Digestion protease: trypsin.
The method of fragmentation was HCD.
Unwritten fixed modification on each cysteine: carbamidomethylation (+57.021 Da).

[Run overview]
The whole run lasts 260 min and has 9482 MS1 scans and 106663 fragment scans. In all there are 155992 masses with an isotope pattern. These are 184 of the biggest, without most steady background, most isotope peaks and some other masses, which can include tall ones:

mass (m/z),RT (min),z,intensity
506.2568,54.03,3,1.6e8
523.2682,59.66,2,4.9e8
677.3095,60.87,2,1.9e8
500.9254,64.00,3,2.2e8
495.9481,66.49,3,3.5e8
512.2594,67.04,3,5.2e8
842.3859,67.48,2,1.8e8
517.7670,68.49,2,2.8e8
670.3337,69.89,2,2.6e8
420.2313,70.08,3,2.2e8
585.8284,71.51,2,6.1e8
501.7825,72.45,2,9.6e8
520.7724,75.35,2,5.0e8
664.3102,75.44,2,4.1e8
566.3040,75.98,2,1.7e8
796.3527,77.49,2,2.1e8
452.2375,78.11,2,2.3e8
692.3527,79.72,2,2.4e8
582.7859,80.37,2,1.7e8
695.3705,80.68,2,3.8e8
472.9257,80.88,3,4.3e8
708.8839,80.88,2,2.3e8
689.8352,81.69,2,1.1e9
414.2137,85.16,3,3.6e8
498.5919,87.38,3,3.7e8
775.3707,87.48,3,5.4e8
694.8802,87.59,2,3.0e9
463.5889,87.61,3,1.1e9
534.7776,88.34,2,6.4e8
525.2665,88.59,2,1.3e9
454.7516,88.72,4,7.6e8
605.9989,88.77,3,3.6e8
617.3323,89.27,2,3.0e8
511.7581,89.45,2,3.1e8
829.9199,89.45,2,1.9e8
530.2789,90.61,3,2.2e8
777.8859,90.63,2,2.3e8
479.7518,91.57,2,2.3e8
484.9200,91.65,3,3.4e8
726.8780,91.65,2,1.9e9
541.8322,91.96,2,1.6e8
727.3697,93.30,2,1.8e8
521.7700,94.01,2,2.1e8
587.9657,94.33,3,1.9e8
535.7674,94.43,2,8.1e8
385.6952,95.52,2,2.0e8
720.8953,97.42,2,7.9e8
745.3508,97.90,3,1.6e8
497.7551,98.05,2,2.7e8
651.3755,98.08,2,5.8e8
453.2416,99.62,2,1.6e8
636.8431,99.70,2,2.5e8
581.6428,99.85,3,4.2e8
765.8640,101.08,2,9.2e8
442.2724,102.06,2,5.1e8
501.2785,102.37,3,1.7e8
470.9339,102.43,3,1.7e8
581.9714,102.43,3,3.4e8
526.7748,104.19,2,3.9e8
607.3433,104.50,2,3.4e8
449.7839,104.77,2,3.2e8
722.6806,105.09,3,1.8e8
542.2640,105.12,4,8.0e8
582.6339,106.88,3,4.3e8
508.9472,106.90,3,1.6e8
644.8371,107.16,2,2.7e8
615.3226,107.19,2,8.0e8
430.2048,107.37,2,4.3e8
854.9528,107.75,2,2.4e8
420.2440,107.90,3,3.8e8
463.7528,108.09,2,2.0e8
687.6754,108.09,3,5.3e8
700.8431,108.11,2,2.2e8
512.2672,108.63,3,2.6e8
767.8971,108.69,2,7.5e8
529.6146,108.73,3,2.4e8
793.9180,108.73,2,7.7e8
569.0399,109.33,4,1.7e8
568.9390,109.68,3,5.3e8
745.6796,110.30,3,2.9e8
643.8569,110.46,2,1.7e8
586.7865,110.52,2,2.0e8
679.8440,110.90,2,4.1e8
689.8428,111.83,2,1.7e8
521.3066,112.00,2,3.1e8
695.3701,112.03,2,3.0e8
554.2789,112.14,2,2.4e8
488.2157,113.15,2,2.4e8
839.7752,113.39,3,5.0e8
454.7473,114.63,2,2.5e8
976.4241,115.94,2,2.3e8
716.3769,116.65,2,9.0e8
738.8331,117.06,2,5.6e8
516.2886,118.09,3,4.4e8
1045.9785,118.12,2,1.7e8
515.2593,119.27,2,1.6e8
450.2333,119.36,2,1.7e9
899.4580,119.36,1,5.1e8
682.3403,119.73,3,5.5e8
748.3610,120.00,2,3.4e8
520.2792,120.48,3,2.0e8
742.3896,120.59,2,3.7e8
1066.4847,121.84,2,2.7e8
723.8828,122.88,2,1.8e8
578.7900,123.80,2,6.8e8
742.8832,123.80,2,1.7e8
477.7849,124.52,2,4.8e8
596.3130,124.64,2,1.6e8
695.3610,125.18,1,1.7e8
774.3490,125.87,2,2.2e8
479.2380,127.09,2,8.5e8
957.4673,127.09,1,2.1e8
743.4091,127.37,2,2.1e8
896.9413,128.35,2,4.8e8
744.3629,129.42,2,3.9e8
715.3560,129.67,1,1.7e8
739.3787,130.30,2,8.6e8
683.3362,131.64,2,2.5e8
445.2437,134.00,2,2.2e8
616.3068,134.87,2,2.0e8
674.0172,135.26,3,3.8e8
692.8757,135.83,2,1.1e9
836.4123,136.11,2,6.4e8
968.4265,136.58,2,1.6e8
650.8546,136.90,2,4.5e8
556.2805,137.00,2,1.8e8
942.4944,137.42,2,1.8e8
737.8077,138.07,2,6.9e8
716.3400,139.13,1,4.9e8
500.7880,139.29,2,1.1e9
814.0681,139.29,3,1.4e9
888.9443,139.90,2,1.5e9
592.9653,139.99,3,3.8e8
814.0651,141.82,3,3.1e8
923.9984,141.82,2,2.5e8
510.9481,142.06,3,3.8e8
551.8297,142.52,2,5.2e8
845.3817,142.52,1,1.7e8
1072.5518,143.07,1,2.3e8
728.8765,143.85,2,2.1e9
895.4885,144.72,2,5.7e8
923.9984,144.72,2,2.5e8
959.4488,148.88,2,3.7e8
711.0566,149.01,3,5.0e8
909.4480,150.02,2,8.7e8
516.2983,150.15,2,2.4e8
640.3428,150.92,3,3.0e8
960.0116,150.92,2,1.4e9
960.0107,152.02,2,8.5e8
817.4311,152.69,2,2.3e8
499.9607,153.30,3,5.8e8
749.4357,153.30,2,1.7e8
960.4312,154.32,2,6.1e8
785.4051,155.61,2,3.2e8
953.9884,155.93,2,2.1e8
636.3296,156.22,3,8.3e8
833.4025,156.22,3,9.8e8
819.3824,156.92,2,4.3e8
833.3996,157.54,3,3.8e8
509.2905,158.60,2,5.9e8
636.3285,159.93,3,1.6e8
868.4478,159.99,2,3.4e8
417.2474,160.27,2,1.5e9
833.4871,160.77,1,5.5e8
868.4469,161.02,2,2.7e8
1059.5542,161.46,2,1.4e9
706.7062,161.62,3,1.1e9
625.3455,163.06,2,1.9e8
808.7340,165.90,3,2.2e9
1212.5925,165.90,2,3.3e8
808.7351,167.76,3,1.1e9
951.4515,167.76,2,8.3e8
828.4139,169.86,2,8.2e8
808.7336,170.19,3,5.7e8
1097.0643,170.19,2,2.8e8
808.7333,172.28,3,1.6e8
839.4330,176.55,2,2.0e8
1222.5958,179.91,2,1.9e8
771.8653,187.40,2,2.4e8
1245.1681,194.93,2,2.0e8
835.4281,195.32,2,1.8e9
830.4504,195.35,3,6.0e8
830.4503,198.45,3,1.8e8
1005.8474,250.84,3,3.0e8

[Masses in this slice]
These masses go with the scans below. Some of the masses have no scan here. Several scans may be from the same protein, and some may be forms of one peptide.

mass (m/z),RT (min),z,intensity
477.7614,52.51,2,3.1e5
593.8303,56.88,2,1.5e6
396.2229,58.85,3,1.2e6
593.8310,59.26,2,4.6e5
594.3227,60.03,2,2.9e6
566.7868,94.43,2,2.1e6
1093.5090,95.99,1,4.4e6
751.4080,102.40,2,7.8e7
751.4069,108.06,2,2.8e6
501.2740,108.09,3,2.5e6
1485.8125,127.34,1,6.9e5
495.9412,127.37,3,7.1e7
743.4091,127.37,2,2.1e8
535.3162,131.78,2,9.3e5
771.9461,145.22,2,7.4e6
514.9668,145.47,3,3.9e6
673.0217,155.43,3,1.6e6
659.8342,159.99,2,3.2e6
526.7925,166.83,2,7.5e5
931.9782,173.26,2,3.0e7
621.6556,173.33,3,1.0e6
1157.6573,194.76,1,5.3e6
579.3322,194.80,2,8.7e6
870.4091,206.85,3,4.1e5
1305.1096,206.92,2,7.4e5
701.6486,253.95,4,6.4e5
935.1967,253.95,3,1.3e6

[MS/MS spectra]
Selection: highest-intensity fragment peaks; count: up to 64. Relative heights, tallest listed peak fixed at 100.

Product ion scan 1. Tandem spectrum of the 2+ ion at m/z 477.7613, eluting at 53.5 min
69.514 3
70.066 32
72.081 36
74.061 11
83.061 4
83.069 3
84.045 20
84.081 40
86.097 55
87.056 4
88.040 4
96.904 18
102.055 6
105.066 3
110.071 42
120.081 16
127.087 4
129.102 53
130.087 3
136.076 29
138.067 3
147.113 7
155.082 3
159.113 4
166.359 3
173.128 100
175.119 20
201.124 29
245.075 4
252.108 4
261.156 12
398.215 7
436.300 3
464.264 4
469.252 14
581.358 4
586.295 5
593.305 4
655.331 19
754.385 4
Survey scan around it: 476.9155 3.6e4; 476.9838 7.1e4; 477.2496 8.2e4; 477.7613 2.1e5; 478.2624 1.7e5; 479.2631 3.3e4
Peptide: SIVWAHNK - 99%
Assignments: imm. V (72.081); imm. K-NH3 (84.081); imm. L/I (86.097); imm. N (87.056); imm. H (110.071); y(1)-H2O (129.102); y(1)-NH3 (130.087); y(1) (147.113); a(2) (173.128); b(2) (201.124); internal-HN (252.108); y(2) (261.156); y(3) (398.215); y(4) (469.252); y(5) (655.331)

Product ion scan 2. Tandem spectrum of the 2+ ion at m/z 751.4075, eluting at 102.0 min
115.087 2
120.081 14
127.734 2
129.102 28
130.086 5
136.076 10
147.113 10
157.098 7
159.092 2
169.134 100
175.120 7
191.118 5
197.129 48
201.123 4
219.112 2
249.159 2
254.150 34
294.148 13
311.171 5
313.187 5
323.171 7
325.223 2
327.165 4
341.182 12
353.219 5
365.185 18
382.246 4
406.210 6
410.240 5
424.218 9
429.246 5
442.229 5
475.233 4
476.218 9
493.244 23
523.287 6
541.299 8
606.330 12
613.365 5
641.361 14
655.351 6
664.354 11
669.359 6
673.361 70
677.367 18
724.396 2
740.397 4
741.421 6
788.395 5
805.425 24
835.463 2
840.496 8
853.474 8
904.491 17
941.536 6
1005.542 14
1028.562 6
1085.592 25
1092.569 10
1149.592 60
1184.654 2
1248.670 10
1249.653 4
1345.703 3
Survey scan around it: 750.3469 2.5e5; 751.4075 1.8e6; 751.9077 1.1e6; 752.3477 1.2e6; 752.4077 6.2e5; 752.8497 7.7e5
Peptide: GVPVGSTVQAIQAM(+15.99)K - 99%
Assignments: a(2) (129.102); y(1)-NH3 (130.086); y(1) (147.113); b(2) (157.098); internal-VP-CO (169.134); internal-VP (197.129); internal-TV (201.123); b(3) (254.150); y(2) (294.148); internal-QAI (313.187); a(4) (325.223); internal-PVGS (341.182); b(4) (353.219); y(3) (365.185); a(5) (382.246); b(5) (410.240); y(4)-CH4SO (429.246); internal-PVGST (442.229); y(4)-H2O (475.233); y(4)-NH3 (476.218); y(4) (493.244); internal-PVGSTV (541.299); y(5) (606.330); y(6)-CH4SO (613.365); y(13)-CH4SO(2+) (641.361); y(13)-H2O(2+) (664.354); y(13)(2+) (673.361); y(6) (677.367); y(7)-CH4SO (741.421); y(7)-NH3 (788.395); y(7) (805.425); y(8)-CH4SO (840.496); y(8) (904.491); y(9)-CH4SO (941.536); y(9) (1005.542); y(11)-CH4SO (1085.592); y(10) (1092.569); y(11) (1149.592); y(12) (1248.670); y(13) (1345.703)

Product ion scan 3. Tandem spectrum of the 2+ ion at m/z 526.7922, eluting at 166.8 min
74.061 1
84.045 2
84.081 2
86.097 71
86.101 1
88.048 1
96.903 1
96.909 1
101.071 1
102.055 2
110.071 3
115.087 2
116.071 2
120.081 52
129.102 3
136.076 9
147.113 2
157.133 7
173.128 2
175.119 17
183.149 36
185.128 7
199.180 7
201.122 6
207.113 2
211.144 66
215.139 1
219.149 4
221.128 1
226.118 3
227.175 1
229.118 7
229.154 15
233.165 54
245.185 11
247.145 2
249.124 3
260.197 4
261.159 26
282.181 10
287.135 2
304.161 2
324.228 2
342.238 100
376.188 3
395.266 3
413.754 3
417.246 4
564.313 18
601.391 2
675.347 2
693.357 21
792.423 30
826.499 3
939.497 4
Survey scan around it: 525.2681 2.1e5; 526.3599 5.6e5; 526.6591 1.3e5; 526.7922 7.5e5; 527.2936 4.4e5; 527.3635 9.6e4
Peptide: LFVEFLER - 99%
Assignments: imm. E-H2O (84.045); imm. L/I (86.097); imm. E (102.055); imm. F (120.081); y(1) (175.119); internal-VE-CO (201.122); internal-FV-CO (219.149); internal-VE (229.118); a(2) (233.165); internal-FV (247.145); b(2) (261.159); y(2)-NH3 (287.135); y(2) (304.161); internal-FVE (376.188); y(3) (417.246); y(4) (564.313); y(5)-H2O (675.347); y(5) (693.357); y(6) (792.423); y(7) (939.497)

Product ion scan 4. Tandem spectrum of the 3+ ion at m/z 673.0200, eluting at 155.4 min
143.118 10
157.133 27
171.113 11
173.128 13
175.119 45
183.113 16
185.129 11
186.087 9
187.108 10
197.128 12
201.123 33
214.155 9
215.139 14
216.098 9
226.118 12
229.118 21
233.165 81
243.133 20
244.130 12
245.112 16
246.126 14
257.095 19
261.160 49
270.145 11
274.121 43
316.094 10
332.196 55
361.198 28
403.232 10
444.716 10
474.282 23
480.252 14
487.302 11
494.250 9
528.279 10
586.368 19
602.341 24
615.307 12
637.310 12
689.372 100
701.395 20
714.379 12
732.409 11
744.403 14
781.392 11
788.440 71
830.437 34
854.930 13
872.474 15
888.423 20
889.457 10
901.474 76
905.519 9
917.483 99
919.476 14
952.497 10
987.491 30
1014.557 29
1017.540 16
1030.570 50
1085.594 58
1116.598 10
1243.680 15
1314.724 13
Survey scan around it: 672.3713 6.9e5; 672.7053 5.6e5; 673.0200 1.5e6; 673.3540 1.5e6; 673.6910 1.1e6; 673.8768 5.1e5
Peptide: LCSVDKANVLEVSQLWR - 99%
Protein: 3-isopropylmalate dehydrogenase (leuB, A0A1U7J569, Phormidium tenue)
Assignments: y(1) (175.119); internal-AN (186.087); internal-SV (187.108); internal-EV-CO (201.123); internal-LE-CO (215.139); internal-SQ (216.098); internal-EV (229.118); internal-LE (243.133); internal-DK (244.130); a(2) (246.126); b(2) (274.121); y(2) (361.198); b(8)(2+) (444.716); y(3) (474.282); b(9)(2+) (494.250); y(4) (602.341); y(5) (689.372); y(6) (788.440); y(15)(2+) (872.474); b(8) (888.423); y(7) (917.483); y(16)(2+) (952.497); b(9) (987.491); y(8) (1030.570); y(10) (1243.680); y(11) (1314.724)

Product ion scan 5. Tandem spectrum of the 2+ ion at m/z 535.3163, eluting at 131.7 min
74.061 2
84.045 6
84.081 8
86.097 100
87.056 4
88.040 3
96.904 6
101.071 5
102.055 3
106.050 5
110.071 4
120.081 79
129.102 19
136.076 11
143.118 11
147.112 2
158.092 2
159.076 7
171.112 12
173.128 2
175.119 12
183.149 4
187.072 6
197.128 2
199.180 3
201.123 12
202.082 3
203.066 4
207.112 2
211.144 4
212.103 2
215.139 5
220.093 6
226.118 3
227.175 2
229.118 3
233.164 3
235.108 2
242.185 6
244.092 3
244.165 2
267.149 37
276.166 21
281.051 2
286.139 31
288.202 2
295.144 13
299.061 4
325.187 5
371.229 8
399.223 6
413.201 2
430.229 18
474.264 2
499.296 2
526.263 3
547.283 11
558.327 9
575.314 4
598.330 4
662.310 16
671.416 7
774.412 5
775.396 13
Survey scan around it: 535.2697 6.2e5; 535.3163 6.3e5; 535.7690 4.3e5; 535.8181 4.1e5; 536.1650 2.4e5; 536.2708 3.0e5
Peptide: LGDILKPLNS - 99%
Assignments: imm. K-NH3 (84.081); imm. L/I (86.097); imm. N (87.056); y(1)-H2O (88.040); y(1) (106.050); a(2) (143.118); b(2) (171.112); y(2)-H2O (202.082); y(2)-NH3 (203.066); y(2) (220.093); b(3) (286.139); internal-PLN (325.187); a(4) (371.229); b(4) (399.223); y(4)-NH3 (413.201); y(4) (430.229); y(5) (558.327)

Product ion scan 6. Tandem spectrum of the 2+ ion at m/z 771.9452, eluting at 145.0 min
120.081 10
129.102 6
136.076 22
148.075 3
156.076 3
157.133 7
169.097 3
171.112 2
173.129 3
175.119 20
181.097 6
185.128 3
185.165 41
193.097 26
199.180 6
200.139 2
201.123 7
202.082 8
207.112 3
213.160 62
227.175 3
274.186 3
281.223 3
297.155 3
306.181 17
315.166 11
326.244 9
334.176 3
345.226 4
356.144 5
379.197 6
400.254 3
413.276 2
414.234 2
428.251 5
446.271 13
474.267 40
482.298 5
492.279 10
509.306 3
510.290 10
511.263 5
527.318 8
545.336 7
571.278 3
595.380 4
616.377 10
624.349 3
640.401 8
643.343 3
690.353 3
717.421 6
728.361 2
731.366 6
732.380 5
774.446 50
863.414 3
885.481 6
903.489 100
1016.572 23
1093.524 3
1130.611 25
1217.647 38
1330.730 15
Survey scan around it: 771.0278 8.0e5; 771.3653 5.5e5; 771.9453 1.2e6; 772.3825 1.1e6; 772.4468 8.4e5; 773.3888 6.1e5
Peptide: VLLSNLEGTAVTAVR - 99%
Assignments: internal-AV (171.112); internal-LS-CO (173.129); y(1) (175.119); a(2) (185.165); internal-LL-CO (199.180); internal-LS (201.123); internal-SN (202.082); b(2) (213.160); internal-LL (227.175); y(2) (274.186); internal-LSN-H2O (297.155); internal-LSN (315.166); b(3) (326.244); y(3) (345.226); b(4) (413.276); internal-LLSN (428.251); y(4) (446.271); b(5)-H2O (509.306); b(5)-NH3 (510.290); b(5) (527.318); y(5) (545.336); y(6) (616.377); b(6) (640.401); y(7) (717.421); y(8) (774.446); y(9)-H2O (885.481); y(9) (903.489); y(10) (1016.572); y(11) (1130.611); y(12) (1217.647); y(13) (1330.730)

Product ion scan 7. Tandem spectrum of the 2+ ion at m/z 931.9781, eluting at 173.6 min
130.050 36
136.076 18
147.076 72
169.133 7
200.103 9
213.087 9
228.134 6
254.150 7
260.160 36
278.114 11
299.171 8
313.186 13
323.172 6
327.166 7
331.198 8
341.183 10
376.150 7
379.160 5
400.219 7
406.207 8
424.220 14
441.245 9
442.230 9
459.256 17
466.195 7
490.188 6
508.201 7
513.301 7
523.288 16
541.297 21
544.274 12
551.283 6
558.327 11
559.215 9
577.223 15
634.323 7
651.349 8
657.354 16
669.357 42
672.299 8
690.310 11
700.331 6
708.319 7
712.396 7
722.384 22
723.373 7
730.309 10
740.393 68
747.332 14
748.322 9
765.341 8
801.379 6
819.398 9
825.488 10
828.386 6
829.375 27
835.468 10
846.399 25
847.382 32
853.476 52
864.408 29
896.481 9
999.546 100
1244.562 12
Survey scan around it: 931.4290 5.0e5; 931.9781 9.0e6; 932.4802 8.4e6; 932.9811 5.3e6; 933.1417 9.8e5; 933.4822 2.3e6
Peptide: ETYNSLGVPVGSTVQAIQ - 99%
Assignments: y(1)-NH3 (130.050); imm. Y (136.076); y(1) (147.076); internal-QA (200.103); b(2)-H2O (213.087); internal-VQ (228.134); internal-GVP (254.150); y(2) (260.160); internal-YN (278.114); internal-VQA (299.171); y(3)-H2O (313.186); y(3) (331.198); internal-PVGS (341.183); b(3)-H2O (376.150); internal-TYN (379.160); internal-TVQA (400.219); y(4)-H2O (441.245); y(4)-NH3 (442.230); y(4) (459.256); internal-TYNS (466.195); b(4)-H2O (490.188); b(4) (508.201); y(5)-NH3 (541.297); y(5) (558.327); b(5)-H2O (577.223); b(6)-H2O (690.310); b(6) (708.319); b(7)-H2O (747.332); b(7) (765.341); b(8)-H2O (846.399); b(8)-NH3 (847.382); b(8) (864.408); y(10) (999.546)

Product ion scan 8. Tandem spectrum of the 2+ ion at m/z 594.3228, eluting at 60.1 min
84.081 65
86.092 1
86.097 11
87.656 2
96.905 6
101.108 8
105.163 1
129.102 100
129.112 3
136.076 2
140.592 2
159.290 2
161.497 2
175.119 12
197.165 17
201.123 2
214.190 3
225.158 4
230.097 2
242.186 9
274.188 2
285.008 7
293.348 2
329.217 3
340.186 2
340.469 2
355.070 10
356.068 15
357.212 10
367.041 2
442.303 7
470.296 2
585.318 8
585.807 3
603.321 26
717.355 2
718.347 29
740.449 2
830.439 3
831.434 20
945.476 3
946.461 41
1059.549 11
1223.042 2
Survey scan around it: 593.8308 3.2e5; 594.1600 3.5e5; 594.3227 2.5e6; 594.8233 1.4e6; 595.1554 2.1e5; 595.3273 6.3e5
Peptide: KIDIN(+0.98)NTNVR - 80%; else KIDLN(+0.98)NTNVR - 15%
Mass alone cannot separate the I and L versions.
Assignments for the first candidate: imm. K-NH3 (84.081); imm. L/I (86.097); a(1) (101.108); imm. R (129.112); y(1) (175.119); a(2) (214.190); b(2)-NH3 (225.158); b(2) (242.186); y(2) (274.188); a(3) (329.217); b(3)-NH3 (340.186); b(3) (357.212); a(4) (442.303); b(4) (470.296); b(5) (585.318); p-NH3(2+) (585.807); y(5) (603.321); y(6) (718.347); y(7) (831.434); y(8) (946.461); y(9) (1059.549)

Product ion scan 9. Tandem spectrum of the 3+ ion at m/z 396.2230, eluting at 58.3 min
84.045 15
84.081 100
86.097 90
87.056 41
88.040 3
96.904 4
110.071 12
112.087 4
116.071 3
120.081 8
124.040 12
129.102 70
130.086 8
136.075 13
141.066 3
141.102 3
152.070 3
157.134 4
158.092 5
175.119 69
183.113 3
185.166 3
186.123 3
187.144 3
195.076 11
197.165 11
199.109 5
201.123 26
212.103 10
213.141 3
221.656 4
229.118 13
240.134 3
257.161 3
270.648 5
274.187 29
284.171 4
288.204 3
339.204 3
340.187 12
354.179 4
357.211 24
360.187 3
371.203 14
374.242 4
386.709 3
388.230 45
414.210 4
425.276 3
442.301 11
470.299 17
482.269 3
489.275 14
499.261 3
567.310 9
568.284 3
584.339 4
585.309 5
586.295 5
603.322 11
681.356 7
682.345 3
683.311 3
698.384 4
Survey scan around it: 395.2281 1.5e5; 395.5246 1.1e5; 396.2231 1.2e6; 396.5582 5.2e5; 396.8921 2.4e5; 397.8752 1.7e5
Peptide: KIDINNTNVR - 85%; else KIDLNNTNVR - 15%
Mass alone cannot separate the I and L versions.
Assignments for the first candidate: imm. K-NH3 (84.081); imm. L/I (86.097); imm. N (87.056); imm. D (88.040); imm. R-NH3 (112.087); y(1)-NH3 (158.092); y(1) (175.119); internal-ID-CO (201.123); internal-ID (229.118); y(2)-NH3 (257.161); y(2) (274.187); b(3)-H2O (339.204); b(3)-NH3 (340.187); b(3) (357.211); y(3)-NH3 (371.203); y(3) (388.230); a(4) (442.301); b(4) (470.299); y(4) (489.275); b(5)-NH3 (567.310); b(5) (584.339); y(5)-H2O (585.309); y(5)-NH3 (586.295); y(5) (603.322); b(6)-NH3 (681.356); b(6) (698.384)

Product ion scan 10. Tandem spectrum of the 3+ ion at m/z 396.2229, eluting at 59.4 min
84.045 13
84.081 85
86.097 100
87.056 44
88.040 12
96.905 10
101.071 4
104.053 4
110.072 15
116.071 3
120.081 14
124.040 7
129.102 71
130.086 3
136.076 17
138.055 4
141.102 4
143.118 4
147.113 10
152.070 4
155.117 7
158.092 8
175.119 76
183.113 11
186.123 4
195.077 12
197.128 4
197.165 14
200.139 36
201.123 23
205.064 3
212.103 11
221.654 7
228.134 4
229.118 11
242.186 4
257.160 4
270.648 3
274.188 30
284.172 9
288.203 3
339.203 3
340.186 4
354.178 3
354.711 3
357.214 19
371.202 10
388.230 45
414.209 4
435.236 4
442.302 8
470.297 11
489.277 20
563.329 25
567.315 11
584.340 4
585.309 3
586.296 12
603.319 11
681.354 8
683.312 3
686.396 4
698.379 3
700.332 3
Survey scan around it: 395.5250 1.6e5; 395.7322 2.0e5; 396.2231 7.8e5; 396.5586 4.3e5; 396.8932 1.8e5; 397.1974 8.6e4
Same precursor as scan 9. Recurring here: scan 9's b(4), b(5), b(6), y(1), y(2), y(3), y(4) and y(5).
Peptide: KIDINNTNVR - 85%; else KIDLNNTNVR - 15%
Mass alone cannot separate the I and L versions.
Assignments for the first candidate: imm. K-NH3 (84.081); imm. L/I (86.097); imm. N (87.056); imm. D (88.040); y(1)-NH3 (158.092); y(1) (175.119); internal-IN-CO (200.139); internal-ID-CO (201.123); internal-IN (228.134); internal-ID (229.118); b(2) (242.186); y(2)-NH3 (257.160); y(2) (274.188); b(3)-H2O (339.203); b(3)-NH3 (340.186); b(3) (357.214); y(3)-NH3 (371.202); y(3) (388.230); a(4) (442.302); b(4) (470.297); y(4) (489.277); b(5)-NH3 (567.315); b(5) (584.340); y(5)-H2O (585.309); y(5)-NH3 (586.296); y(5) (603.319); b(6)-NH3 (681.354); b(6) (698.379); y(6)-NH3 (700.332)

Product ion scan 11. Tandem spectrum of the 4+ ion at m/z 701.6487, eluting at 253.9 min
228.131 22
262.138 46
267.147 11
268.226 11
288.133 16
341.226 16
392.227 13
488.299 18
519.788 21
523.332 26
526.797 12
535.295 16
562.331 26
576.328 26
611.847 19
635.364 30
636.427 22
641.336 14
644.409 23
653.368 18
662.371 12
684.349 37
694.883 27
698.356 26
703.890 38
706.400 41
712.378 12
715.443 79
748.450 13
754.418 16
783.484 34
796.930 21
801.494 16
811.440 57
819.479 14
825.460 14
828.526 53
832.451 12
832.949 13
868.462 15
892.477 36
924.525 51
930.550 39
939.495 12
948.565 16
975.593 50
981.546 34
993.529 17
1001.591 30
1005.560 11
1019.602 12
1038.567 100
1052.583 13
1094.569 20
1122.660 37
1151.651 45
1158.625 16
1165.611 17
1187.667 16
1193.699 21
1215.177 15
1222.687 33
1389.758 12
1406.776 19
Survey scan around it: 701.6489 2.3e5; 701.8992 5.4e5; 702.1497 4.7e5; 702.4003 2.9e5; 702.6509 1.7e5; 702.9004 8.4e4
Peptide: AVGVAHYLLGGIATTWAFFLARIISVG - 99%
Assignments: b(3) (228.131); y(3) (262.138); internal-TW (288.133); internal-LAR (341.226); internal-FLAR (488.299); b(11)(2+) (519.788); b(6) (535.295); b(12)(2+) (576.328); b(13)(2+) (611.847); y(6) (644.409); b(14)-H2O(2+) (653.368); b(14)(2+) (662.371); b(7) (698.356); b(15)-H2O(2+) (703.890); y(7) (715.443); b(16)-H2O(2+) (796.930); b(8) (811.440); y(8) (828.526); b(17)-H2O(2+) (832.451); b(17)-H2O(2+) 13C (832.949); b(9) (924.525); y(9) (975.593); b(10) (981.546); b(11) (1038.567); y(10) (1122.660); b(12) (1151.651); b(22)(2+) (1158.625); y(11) (1193.699); b(23)(2+) (1215.177); b(13) (1222.687); b(15)-H2O (1406.776)

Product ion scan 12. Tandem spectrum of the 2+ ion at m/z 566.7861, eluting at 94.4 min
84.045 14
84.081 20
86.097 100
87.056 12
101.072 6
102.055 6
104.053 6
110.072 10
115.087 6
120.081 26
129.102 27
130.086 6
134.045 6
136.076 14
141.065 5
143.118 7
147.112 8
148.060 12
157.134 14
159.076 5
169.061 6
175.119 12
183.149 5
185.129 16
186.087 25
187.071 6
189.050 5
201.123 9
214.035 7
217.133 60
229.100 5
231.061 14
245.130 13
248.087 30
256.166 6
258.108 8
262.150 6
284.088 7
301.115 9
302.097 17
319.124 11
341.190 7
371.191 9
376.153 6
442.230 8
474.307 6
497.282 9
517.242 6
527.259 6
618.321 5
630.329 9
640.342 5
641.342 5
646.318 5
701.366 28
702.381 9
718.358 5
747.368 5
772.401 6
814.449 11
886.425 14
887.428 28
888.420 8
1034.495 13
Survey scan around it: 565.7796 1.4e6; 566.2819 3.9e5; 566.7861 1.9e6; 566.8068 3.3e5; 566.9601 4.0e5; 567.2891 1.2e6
Peptide: MKDAAIAIAND - 99%
Assignments: imm. K-NH3 (84.081); imm. L/I (86.097); imm. N (87.056); imm. M (104.053); y(1) (134.045); y(2)-NH3 (231.061); y(2) (248.087); internal-AAI (256.166); internal-DAA (258.108); y(3)-H2O (301.115); y(3)-NH3 (302.097); y(3) (319.124); internal-DAAI (371.191); b(5) (517.242); b(6) (630.329); b(7) (701.366); b(8) (814.449)

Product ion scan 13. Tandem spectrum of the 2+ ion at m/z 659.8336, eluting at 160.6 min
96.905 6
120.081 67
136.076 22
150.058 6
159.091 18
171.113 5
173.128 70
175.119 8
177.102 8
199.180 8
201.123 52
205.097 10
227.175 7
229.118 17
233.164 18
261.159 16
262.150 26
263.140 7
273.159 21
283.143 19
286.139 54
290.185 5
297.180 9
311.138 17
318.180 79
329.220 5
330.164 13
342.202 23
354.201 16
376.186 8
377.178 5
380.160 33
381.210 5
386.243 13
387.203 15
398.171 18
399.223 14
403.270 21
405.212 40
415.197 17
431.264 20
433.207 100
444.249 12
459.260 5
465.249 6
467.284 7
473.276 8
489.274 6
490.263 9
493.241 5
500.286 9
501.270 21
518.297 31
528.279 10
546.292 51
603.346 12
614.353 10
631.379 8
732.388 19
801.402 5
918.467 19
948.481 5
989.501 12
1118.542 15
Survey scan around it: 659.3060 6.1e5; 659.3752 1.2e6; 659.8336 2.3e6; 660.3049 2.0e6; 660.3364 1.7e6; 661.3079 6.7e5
Peptide: ISEARELSDE(+14.02)R - 85%
Assignments: a(2) (173.128); y(1) (175.119); b(2) (201.123); y(2) (318.180); b(3) (330.164); y(3)-H2O (415.197); y(3) (433.207); y(7) (918.467); y(8) (989.501); y(9) (1118.542)

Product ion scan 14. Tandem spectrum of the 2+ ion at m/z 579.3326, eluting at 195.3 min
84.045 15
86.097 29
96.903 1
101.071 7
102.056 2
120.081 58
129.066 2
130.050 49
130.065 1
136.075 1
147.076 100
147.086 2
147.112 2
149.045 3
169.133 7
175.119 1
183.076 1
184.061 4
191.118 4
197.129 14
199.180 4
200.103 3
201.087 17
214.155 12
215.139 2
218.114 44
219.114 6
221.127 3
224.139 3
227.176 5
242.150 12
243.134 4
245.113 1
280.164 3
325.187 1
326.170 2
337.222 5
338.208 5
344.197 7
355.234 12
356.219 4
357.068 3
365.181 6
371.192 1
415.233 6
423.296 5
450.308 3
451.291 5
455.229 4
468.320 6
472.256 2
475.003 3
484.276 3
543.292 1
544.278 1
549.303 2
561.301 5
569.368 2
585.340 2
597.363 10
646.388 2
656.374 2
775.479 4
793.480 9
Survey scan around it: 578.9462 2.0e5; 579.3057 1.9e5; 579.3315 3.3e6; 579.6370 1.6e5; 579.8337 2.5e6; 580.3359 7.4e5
Peptide: QILIEPVFAQ - 99%
Assignments: imm. E-H2O (84.045); imm. L/I (86.097); a(1) (101.071); imm. E (102.056); imm. F (120.081); y(1)-H2O (129.066); y(1)-NH3 (130.050); y(1) (147.076); internal-PV-CO (169.133); internal-FA-CO (191.118); internal-PV (197.129); internal-IL-CO (199.180); y(2)-H2O (200.103); y(2)-NH3 (201.087); a(2) (214.155); internal-IE-CO (215.139); y(2) (218.114); internal-FA (219.114); b(2)-H2O (224.139); internal-IL (227.176); b(2) (242.150); internal-IE (243.134); internal-EPV (326.170); b(3)-H2O (337.222); b(3)-NH3 (338.208); internal-PVF (344.197); b(3) (355.234); internal-LIE (356.219); y(3) (365.181); internal-PVFA (415.233); b(4)-H2O (450.308); b(4)-NH3 (451.291); b(4) (468.320); y(5)-NH3 (544.278); y(5) (561.301); a(5) (569.368); b(5) (597.363); b(7)-H2O (775.479); b(7) (793.480)

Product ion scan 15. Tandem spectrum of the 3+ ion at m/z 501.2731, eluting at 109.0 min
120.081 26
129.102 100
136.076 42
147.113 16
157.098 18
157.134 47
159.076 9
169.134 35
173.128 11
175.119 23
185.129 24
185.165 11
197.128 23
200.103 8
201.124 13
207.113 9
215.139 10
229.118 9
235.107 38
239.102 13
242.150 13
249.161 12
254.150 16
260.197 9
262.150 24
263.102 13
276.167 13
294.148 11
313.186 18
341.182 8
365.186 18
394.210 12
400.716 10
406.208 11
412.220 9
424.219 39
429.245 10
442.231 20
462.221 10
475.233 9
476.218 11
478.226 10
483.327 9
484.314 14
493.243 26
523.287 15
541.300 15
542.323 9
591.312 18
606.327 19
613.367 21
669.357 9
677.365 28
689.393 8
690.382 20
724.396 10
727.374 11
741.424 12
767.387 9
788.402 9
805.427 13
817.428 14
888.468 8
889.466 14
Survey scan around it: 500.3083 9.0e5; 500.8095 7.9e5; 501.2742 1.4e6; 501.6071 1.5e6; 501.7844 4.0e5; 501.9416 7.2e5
Same neutral mass as scan 2, at another charge, but 7 min later. Recurring here: that scan's b(3), y(1), y(2), y(3), y(4), y(5), y(6) and y(7).
Peptide: GVPVGSTVQAIQAM(+15.99)K - 99%
Assignments: a(2) (129.102); y(1) (147.113); b(2) (157.098); b(3) (254.150); y(2) (294.148); internal-QAI (313.186); internal-PVGS (341.182); y(3) (365.186); y(4)-CH4SO (429.245); internal-PVGST (442.231); y(4)-H2O (475.233); y(4)-NH3 (476.218); y(4) (493.243); internal-PVGSTV (541.300); y(5) (606.327); y(6)-CH4SO (613.367); y(6) (677.365); y(7)-CH4SO (741.424); y(7)-NH3 (788.402); y(7) (805.427)

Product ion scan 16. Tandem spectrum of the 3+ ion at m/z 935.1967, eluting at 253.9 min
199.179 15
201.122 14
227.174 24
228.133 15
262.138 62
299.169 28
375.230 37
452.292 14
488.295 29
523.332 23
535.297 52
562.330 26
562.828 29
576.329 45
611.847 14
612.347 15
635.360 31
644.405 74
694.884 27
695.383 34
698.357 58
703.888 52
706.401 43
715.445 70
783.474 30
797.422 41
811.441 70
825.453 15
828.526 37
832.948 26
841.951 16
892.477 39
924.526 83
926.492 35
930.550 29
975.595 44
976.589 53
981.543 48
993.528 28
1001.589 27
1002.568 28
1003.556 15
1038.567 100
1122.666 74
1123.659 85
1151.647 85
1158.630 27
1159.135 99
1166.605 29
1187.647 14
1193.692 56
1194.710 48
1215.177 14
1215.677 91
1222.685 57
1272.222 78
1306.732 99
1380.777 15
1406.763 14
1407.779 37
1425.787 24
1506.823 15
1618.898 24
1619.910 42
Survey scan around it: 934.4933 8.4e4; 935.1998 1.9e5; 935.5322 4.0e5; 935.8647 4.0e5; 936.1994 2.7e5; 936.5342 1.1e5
The same neutral mass as scan 11, in a different charge state and at about the same time. Shared peaks include scan 11's b(23)(2+), y(3), y(6), y(7), y(8), y(9), y(10) and y(11).
Peptide: AVGVAHYLLGGIATTWAFFLARIISVG - 99%
Assignments: internal-LL-CO (199.179); internal-IS (201.122); internal-LL (227.174); b(3) (228.133); y(3) (262.138); internal-GGIA (299.169); y(9)(2+) (488.295); b(6) (535.297); b(12)(2+) (576.329); b(13)(2+) (611.847); b(13)(2+) 13C (612.347); y(6) (644.405); b(7) (698.357); b(15)-H2O(2+) (703.888); y(7) (715.445); b(8) (811.441); y(8) (828.526); b(9) (924.526); y(9) (975.595); b(10) (981.543); b(11) (1038.567); y(10) (1122.666); a(12) (1123.659); b(12) (1151.647); b(22)(2+) (1158.630); y(11) (1193.692); b(23)(2+) (1215.177); b(13) (1222.685); b(15)-H2O (1406.763)

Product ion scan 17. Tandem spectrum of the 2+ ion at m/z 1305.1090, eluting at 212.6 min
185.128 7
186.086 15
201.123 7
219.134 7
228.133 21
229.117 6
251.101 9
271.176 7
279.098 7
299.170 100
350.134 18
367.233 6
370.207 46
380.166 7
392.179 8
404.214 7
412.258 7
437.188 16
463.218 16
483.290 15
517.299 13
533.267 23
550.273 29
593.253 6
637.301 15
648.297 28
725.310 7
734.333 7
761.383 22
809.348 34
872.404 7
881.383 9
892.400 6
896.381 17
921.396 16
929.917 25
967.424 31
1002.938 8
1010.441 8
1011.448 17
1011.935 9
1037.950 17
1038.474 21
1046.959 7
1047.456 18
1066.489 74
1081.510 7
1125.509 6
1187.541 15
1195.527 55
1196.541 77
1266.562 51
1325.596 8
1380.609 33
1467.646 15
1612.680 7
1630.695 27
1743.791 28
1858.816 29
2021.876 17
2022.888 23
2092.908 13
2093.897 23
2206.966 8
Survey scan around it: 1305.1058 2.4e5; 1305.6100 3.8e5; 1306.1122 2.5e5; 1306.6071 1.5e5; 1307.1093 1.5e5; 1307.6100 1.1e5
Peptide: ANHGLTGDAATETNNYIDYAINALS - 90%
Assignments: b(2) (186.086); y(2)-H2O (201.123); y(2) (219.134); internal-AIN (299.170); internal-DYA (350.134); internal-AINA (370.207); b(4) (380.166); internal-YID (392.179); y(4) (404.214); internal-INAL (412.258); internal-IDYA (463.218); y(5) (517.299); b(15)-H2O(2+) (725.310); b(15)(2+) (734.333); b(17)(2+) (872.404); b(18)-NH3(2+) (921.396); b(18)(2+) (929.917); b(19)-NH3(2+) (1002.938); b(19)(2+) (1011.448); b(20)-H2O(2+) (1037.950); b(20)(2+) (1046.959); b(23)-NH3(2+) (1187.541); b(15) (1467.646); b(16)-H2O (1612.680); b(16) (1630.695); b(17) (1743.791); b(18) (1858.816); b(19) (2021.876); b(19) 13C (2022.888); b(20) (2092.908); b(20) 13C (2093.897)

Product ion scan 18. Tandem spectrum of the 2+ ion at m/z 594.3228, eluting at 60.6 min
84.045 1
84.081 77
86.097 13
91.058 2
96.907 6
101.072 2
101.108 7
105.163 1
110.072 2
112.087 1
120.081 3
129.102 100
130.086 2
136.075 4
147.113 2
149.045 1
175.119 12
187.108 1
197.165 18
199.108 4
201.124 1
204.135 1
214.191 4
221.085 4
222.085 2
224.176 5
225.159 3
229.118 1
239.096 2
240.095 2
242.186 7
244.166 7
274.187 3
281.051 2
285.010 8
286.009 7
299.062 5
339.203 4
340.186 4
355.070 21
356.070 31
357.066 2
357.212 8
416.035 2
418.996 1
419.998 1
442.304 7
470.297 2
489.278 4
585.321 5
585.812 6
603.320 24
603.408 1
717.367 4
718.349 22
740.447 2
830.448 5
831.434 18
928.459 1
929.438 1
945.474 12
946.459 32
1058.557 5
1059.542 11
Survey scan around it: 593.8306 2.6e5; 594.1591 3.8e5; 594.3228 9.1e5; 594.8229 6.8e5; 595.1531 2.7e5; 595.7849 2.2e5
Relative to scan 9, this peptide measures about 0.98 Da heavier. The peaks in common include scan 9's b(3), b(4), y(1), y(2), y(4) and y(5). Shifted by that mass: scan 9's b(5) to 585.321.
Peptide: KIDIN(+0.98)NTNVR - 80%; else KIDLN(+0.98)NTNVR - 15%
Mass alone cannot separate the I and L versions.
Assignments for the first candidate: imm. K-NH3 (84.081); imm. L/I (86.097); a(1) (101.108); imm. R-NH3 (112.087); y(1) (175.119); a(2) (214.191); b(2)-H2O (224.176); b(2)-NH3 (225.159); b(2) (242.186); y(2) (274.187); b(3)-H2O (339.203); b(3)-NH3 (340.186); b(3) (357.212); a(4) (442.304); b(4) (470.297); y(4) (489.278); b(5) (585.321); p-NH3(2+) (585.812); y(5) (603.320); y(6) (718.349); y(7) (831.434); y(8)-NH3 (929.438); y(8) (946.459); y(9) (1059.542)

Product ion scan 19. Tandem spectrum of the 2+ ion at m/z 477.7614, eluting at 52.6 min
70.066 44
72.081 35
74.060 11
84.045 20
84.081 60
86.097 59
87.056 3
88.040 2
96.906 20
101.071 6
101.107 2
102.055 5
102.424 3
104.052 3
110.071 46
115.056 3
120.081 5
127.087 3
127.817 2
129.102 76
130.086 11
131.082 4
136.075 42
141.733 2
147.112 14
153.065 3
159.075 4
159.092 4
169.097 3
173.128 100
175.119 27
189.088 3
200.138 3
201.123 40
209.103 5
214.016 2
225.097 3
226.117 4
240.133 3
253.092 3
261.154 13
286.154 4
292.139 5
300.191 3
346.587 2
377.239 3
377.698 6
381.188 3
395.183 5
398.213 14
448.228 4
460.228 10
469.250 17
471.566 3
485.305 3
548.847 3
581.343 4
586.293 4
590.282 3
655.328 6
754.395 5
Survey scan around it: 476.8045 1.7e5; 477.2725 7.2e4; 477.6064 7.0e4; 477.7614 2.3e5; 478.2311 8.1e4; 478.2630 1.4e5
The same precursor as scan 1. Shared peaks include that scan's b(2), y(1), y(2), y(3), y(4) and y(5).
Peptide: SIVWAHNK - 99%
Assignments: imm. V (72.081); imm. K-NH3 (84.081); imm. L/I (86.097); imm. N (87.056); imm. K (101.107); imm. H (110.071); y(1)-H2O (129.102); y(1)-NH3 (130.086); y(1) (147.112); imm. W (159.092); a(2) (173.128); b(2) (201.123); internal-AH (209.103); y(2) (261.154); internal-VW (286.154); b(3) (300.191); y(6)(2+) (377.698); y(3)-NH3 (381.188); internal-WAH (395.183); y(3) (398.213); y(4) (469.250); y(5) (655.328); y(6) (754.395)

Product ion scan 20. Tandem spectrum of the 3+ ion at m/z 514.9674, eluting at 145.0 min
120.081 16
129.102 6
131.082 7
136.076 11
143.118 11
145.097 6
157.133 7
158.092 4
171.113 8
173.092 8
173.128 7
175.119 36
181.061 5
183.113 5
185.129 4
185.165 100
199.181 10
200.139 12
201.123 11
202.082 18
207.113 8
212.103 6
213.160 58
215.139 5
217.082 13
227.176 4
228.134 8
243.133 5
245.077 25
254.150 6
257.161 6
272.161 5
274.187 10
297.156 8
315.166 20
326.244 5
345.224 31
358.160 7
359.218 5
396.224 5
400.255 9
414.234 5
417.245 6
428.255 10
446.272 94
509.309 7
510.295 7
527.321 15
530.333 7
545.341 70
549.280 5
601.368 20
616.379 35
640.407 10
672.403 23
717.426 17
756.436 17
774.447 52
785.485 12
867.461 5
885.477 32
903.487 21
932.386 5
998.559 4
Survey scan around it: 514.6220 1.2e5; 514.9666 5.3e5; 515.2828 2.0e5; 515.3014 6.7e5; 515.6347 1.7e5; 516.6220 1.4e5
Same neutral mass as scan 6, in a different charge state and at about the same time. Shared peaks include scan 6's y(2), y(3), y(4), y(5), y(6), y(7), y(8) and y(9).
Peptide: VLLSNLEGTAVTAVR - 99%
Assignments: internal-AV-CO (143.118); internal-TA-CO (145.097); y(1)-NH3 (158.092); internal-AV (171.113); internal-TA (173.092); internal-LS-CO (173.128); y(1) (175.119); internal-LS-H2O (183.113); a(2) (185.165); internal-LL-CO (199.181); internal-NL-CO (200.139); internal-LS (201.123); internal-SN (202.082); b(2) (213.160); internal-LE-CO (215.139); internal-LL (227.176); internal-NL (228.134); internal-LE (243.133); internal-TAV-H2O (254.150); y(2)-NH3 (257.161); internal-TAV (272.161); y(2) (274.187); internal-LSN-H2O (297.156); internal-LSN (315.166); b(3) (326.244); y(3) (345.224); y(7)(2+) (359.218); y(4) (446.272); b(5)-H2O (509.309); b(5)-NH3 (510.295); b(5) (527.321); y(5) (545.341); y(6) (616.379); b(6) (640.407); y(7) (717.426); y(8)-H2O (756.436); y(8) (774.447); y(9)-H2O (885.477); y(9) (903.487); b(10) (998.559)

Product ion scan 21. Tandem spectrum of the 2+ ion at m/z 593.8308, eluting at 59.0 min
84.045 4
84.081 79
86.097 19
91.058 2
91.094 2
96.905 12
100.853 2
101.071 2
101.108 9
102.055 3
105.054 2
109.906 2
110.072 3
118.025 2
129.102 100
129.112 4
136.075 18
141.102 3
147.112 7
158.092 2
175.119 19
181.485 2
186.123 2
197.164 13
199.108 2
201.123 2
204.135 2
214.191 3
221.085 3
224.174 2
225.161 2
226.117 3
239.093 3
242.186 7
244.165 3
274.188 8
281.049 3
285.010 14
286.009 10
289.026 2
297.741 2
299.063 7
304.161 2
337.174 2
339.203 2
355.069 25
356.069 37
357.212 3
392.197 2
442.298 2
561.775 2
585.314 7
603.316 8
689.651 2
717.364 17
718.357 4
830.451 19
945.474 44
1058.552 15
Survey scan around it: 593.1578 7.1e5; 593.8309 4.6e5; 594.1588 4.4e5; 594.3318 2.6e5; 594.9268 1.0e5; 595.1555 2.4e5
Same neutral mass as scan 9, at another charge. The peaks in common include that scan's b(3), y(1), y(2) and y(5).
Peptide: KIDINNTNVR - 85%; else KIDLNNTNVR - 15%
Mass alone cannot separate the I and L versions.
Assignments for the first candidate: imm. K-NH3 (84.081); imm. L/I (86.097); a(1) (101.108); imm. R (129.112); y(1)-NH3 (158.092); y(1) (175.119); a(2) (214.191); b(2)-H2O (224.174); b(2)-NH3 (225.161); b(2) (242.186); y(2) (274.188); b(3)-H2O (339.203); b(3) (357.212); p-NH3(2+) (585.314); y(5) (603.316); y(6) (717.364); y(7) (830.451); y(8) (945.474); y(9) (1058.552)

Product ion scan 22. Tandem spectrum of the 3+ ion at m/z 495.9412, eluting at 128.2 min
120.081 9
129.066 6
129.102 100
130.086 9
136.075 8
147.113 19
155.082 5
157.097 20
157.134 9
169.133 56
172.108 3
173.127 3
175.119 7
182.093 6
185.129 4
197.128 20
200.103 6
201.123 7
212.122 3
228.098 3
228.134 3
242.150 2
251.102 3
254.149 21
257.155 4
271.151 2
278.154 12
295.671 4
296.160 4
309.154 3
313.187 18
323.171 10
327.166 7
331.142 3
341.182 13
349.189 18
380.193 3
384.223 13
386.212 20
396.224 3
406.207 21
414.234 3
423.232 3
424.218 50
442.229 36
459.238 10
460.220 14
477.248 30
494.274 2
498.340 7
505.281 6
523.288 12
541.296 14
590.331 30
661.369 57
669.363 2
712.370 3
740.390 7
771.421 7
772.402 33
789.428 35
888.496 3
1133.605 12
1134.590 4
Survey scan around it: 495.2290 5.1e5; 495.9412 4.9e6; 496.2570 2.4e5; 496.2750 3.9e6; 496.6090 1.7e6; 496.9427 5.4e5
Against scan 15, this peptide measures about 16.00 Da lighter. The peaks in common include scan 15's b(2), b(3) and y(1). Shifted by that mass: that scan's y(2) to 278.154, y(3) to 349.189, y(4) to 477.248, y(5) to 590.331, y(6) to 661.369.
Peptide: GVPVGSTVQAIQAMK - 99%
Assignments: a(2) (129.102); y(1)-NH3 (130.086); y(1) (147.113); b(2) (157.097); internal-AI-CO (157.134); internal-VP-CO (169.133); internal-QA-CO (172.108); internal-TV-CO (173.127); internal-AI (185.129); internal-VP (197.128); internal-QA (200.103); internal-TV (201.123); internal-VQ (228.134); internal-IQ (242.150); b(3) (254.149); y(2) (278.154); y(5)(2+) (295.671); internal-QAI (313.187); internal-QAM (331.142); internal-PVGS (341.182); y(3) (349.189); internal-AIQA (384.223); internal-PVGST (442.229); y(4)-H2O (459.238); y(4)-NH3 (460.220); y(4) (477.248); internal-PVGSTV (541.296); y(5) (590.331); y(6) (661.369); y(7)-NH3 (772.402); y(7) (789.428); y(8) (888.496); y(11) (1133.605)

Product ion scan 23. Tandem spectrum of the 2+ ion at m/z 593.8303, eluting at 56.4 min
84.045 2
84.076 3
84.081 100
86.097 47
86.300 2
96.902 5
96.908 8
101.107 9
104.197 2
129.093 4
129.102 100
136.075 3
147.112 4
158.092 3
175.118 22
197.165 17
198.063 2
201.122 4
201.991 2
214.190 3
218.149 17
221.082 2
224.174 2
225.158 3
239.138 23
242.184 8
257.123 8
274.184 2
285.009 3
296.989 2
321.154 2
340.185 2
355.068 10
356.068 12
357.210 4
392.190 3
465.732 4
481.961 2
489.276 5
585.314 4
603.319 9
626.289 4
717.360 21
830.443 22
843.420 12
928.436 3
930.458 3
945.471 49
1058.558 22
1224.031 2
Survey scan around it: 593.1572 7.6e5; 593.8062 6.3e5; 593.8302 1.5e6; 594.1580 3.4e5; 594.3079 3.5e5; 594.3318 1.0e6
The same neutral mass as scan 10, at another charge, but 3 min earlier. Shared peaks include that scan's b(2), b(3), y(1), y(2), y(4) and y(5).
Peptide: KIDINNTNVR - 85%; else KIDLNNTNVR - 15%
Mass alone cannot separate the I and L versions.
Assignments for the first candidate: imm. K-NH3 (84.081); imm. L/I (86.097); a(1) (101.107); y(1)-NH3 (158.092); y(1) (175.118); a(2) (214.190); b(2)-H2O (224.174); b(2)-NH3 (225.158); b(2) (242.184); y(2) (274.184); b(3)-NH3 (340.185); b(3) (357.210); y(4) (489.276); p-NH3(2+) (585.314); y(5) (603.319); y(6) (717.360); y(7) (830.443); y(8)-NH3 (928.436); y(8) (945.471); y(9) (1058.558)

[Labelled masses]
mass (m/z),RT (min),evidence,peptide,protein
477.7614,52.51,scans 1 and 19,SIVWAHNK,-
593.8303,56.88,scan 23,KIDINNTNVR,-
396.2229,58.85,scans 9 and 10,KIDINNTNVR,-
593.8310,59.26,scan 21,KIDINNTNVR,-
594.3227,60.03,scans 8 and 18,KIDIN(+0.98)NTNVR (I or L uncertain),-
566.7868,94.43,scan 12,MKDAAIAIAND,-
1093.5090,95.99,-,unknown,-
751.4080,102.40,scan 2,GVPVGSTVQAIQAM(+15.99)K,-
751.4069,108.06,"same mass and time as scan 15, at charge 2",GVPVGSTVQAIQAM(+15.99)K,-
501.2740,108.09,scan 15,GVPVGSTVQAIQAM(+15.99)K,-
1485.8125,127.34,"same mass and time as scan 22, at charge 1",GVPVGSTVQAIQAMK,-
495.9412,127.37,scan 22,GVPVGSTVQAIQAMK,-
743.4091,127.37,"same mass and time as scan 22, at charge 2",GVPVGSTVQAIQAMK,-
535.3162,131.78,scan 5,LGDILKPLNS,-
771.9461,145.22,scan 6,VLLSNLEGTAVTAVR,-
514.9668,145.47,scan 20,VLLSNLEGTAVTAVR,-
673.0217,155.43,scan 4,LCSVDKANVLEVSQLWR,leuB
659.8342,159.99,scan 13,ISEARELSDE(+14.02)R,-
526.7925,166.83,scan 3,LFVEFLER,-
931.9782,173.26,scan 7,ETYNSLGVPVGSTVQAIQ,-
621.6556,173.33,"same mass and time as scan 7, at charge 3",ETYNSLGVPVGSTVQAIQ,-
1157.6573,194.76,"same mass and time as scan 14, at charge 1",QILIEPVFAQ,-
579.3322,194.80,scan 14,QILIEPVFAQ,-
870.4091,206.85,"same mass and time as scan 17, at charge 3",ANHGLTGDAATETNNYIDYAINALS,-
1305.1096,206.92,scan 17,ANHGLTGDAATETNNYIDYAINALS,-
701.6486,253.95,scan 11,AVGVAHYLLGGIATTWAFFLARIISVG,-
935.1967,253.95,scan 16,AVGVAHYLLGGIATTWAFFLARIISVG,-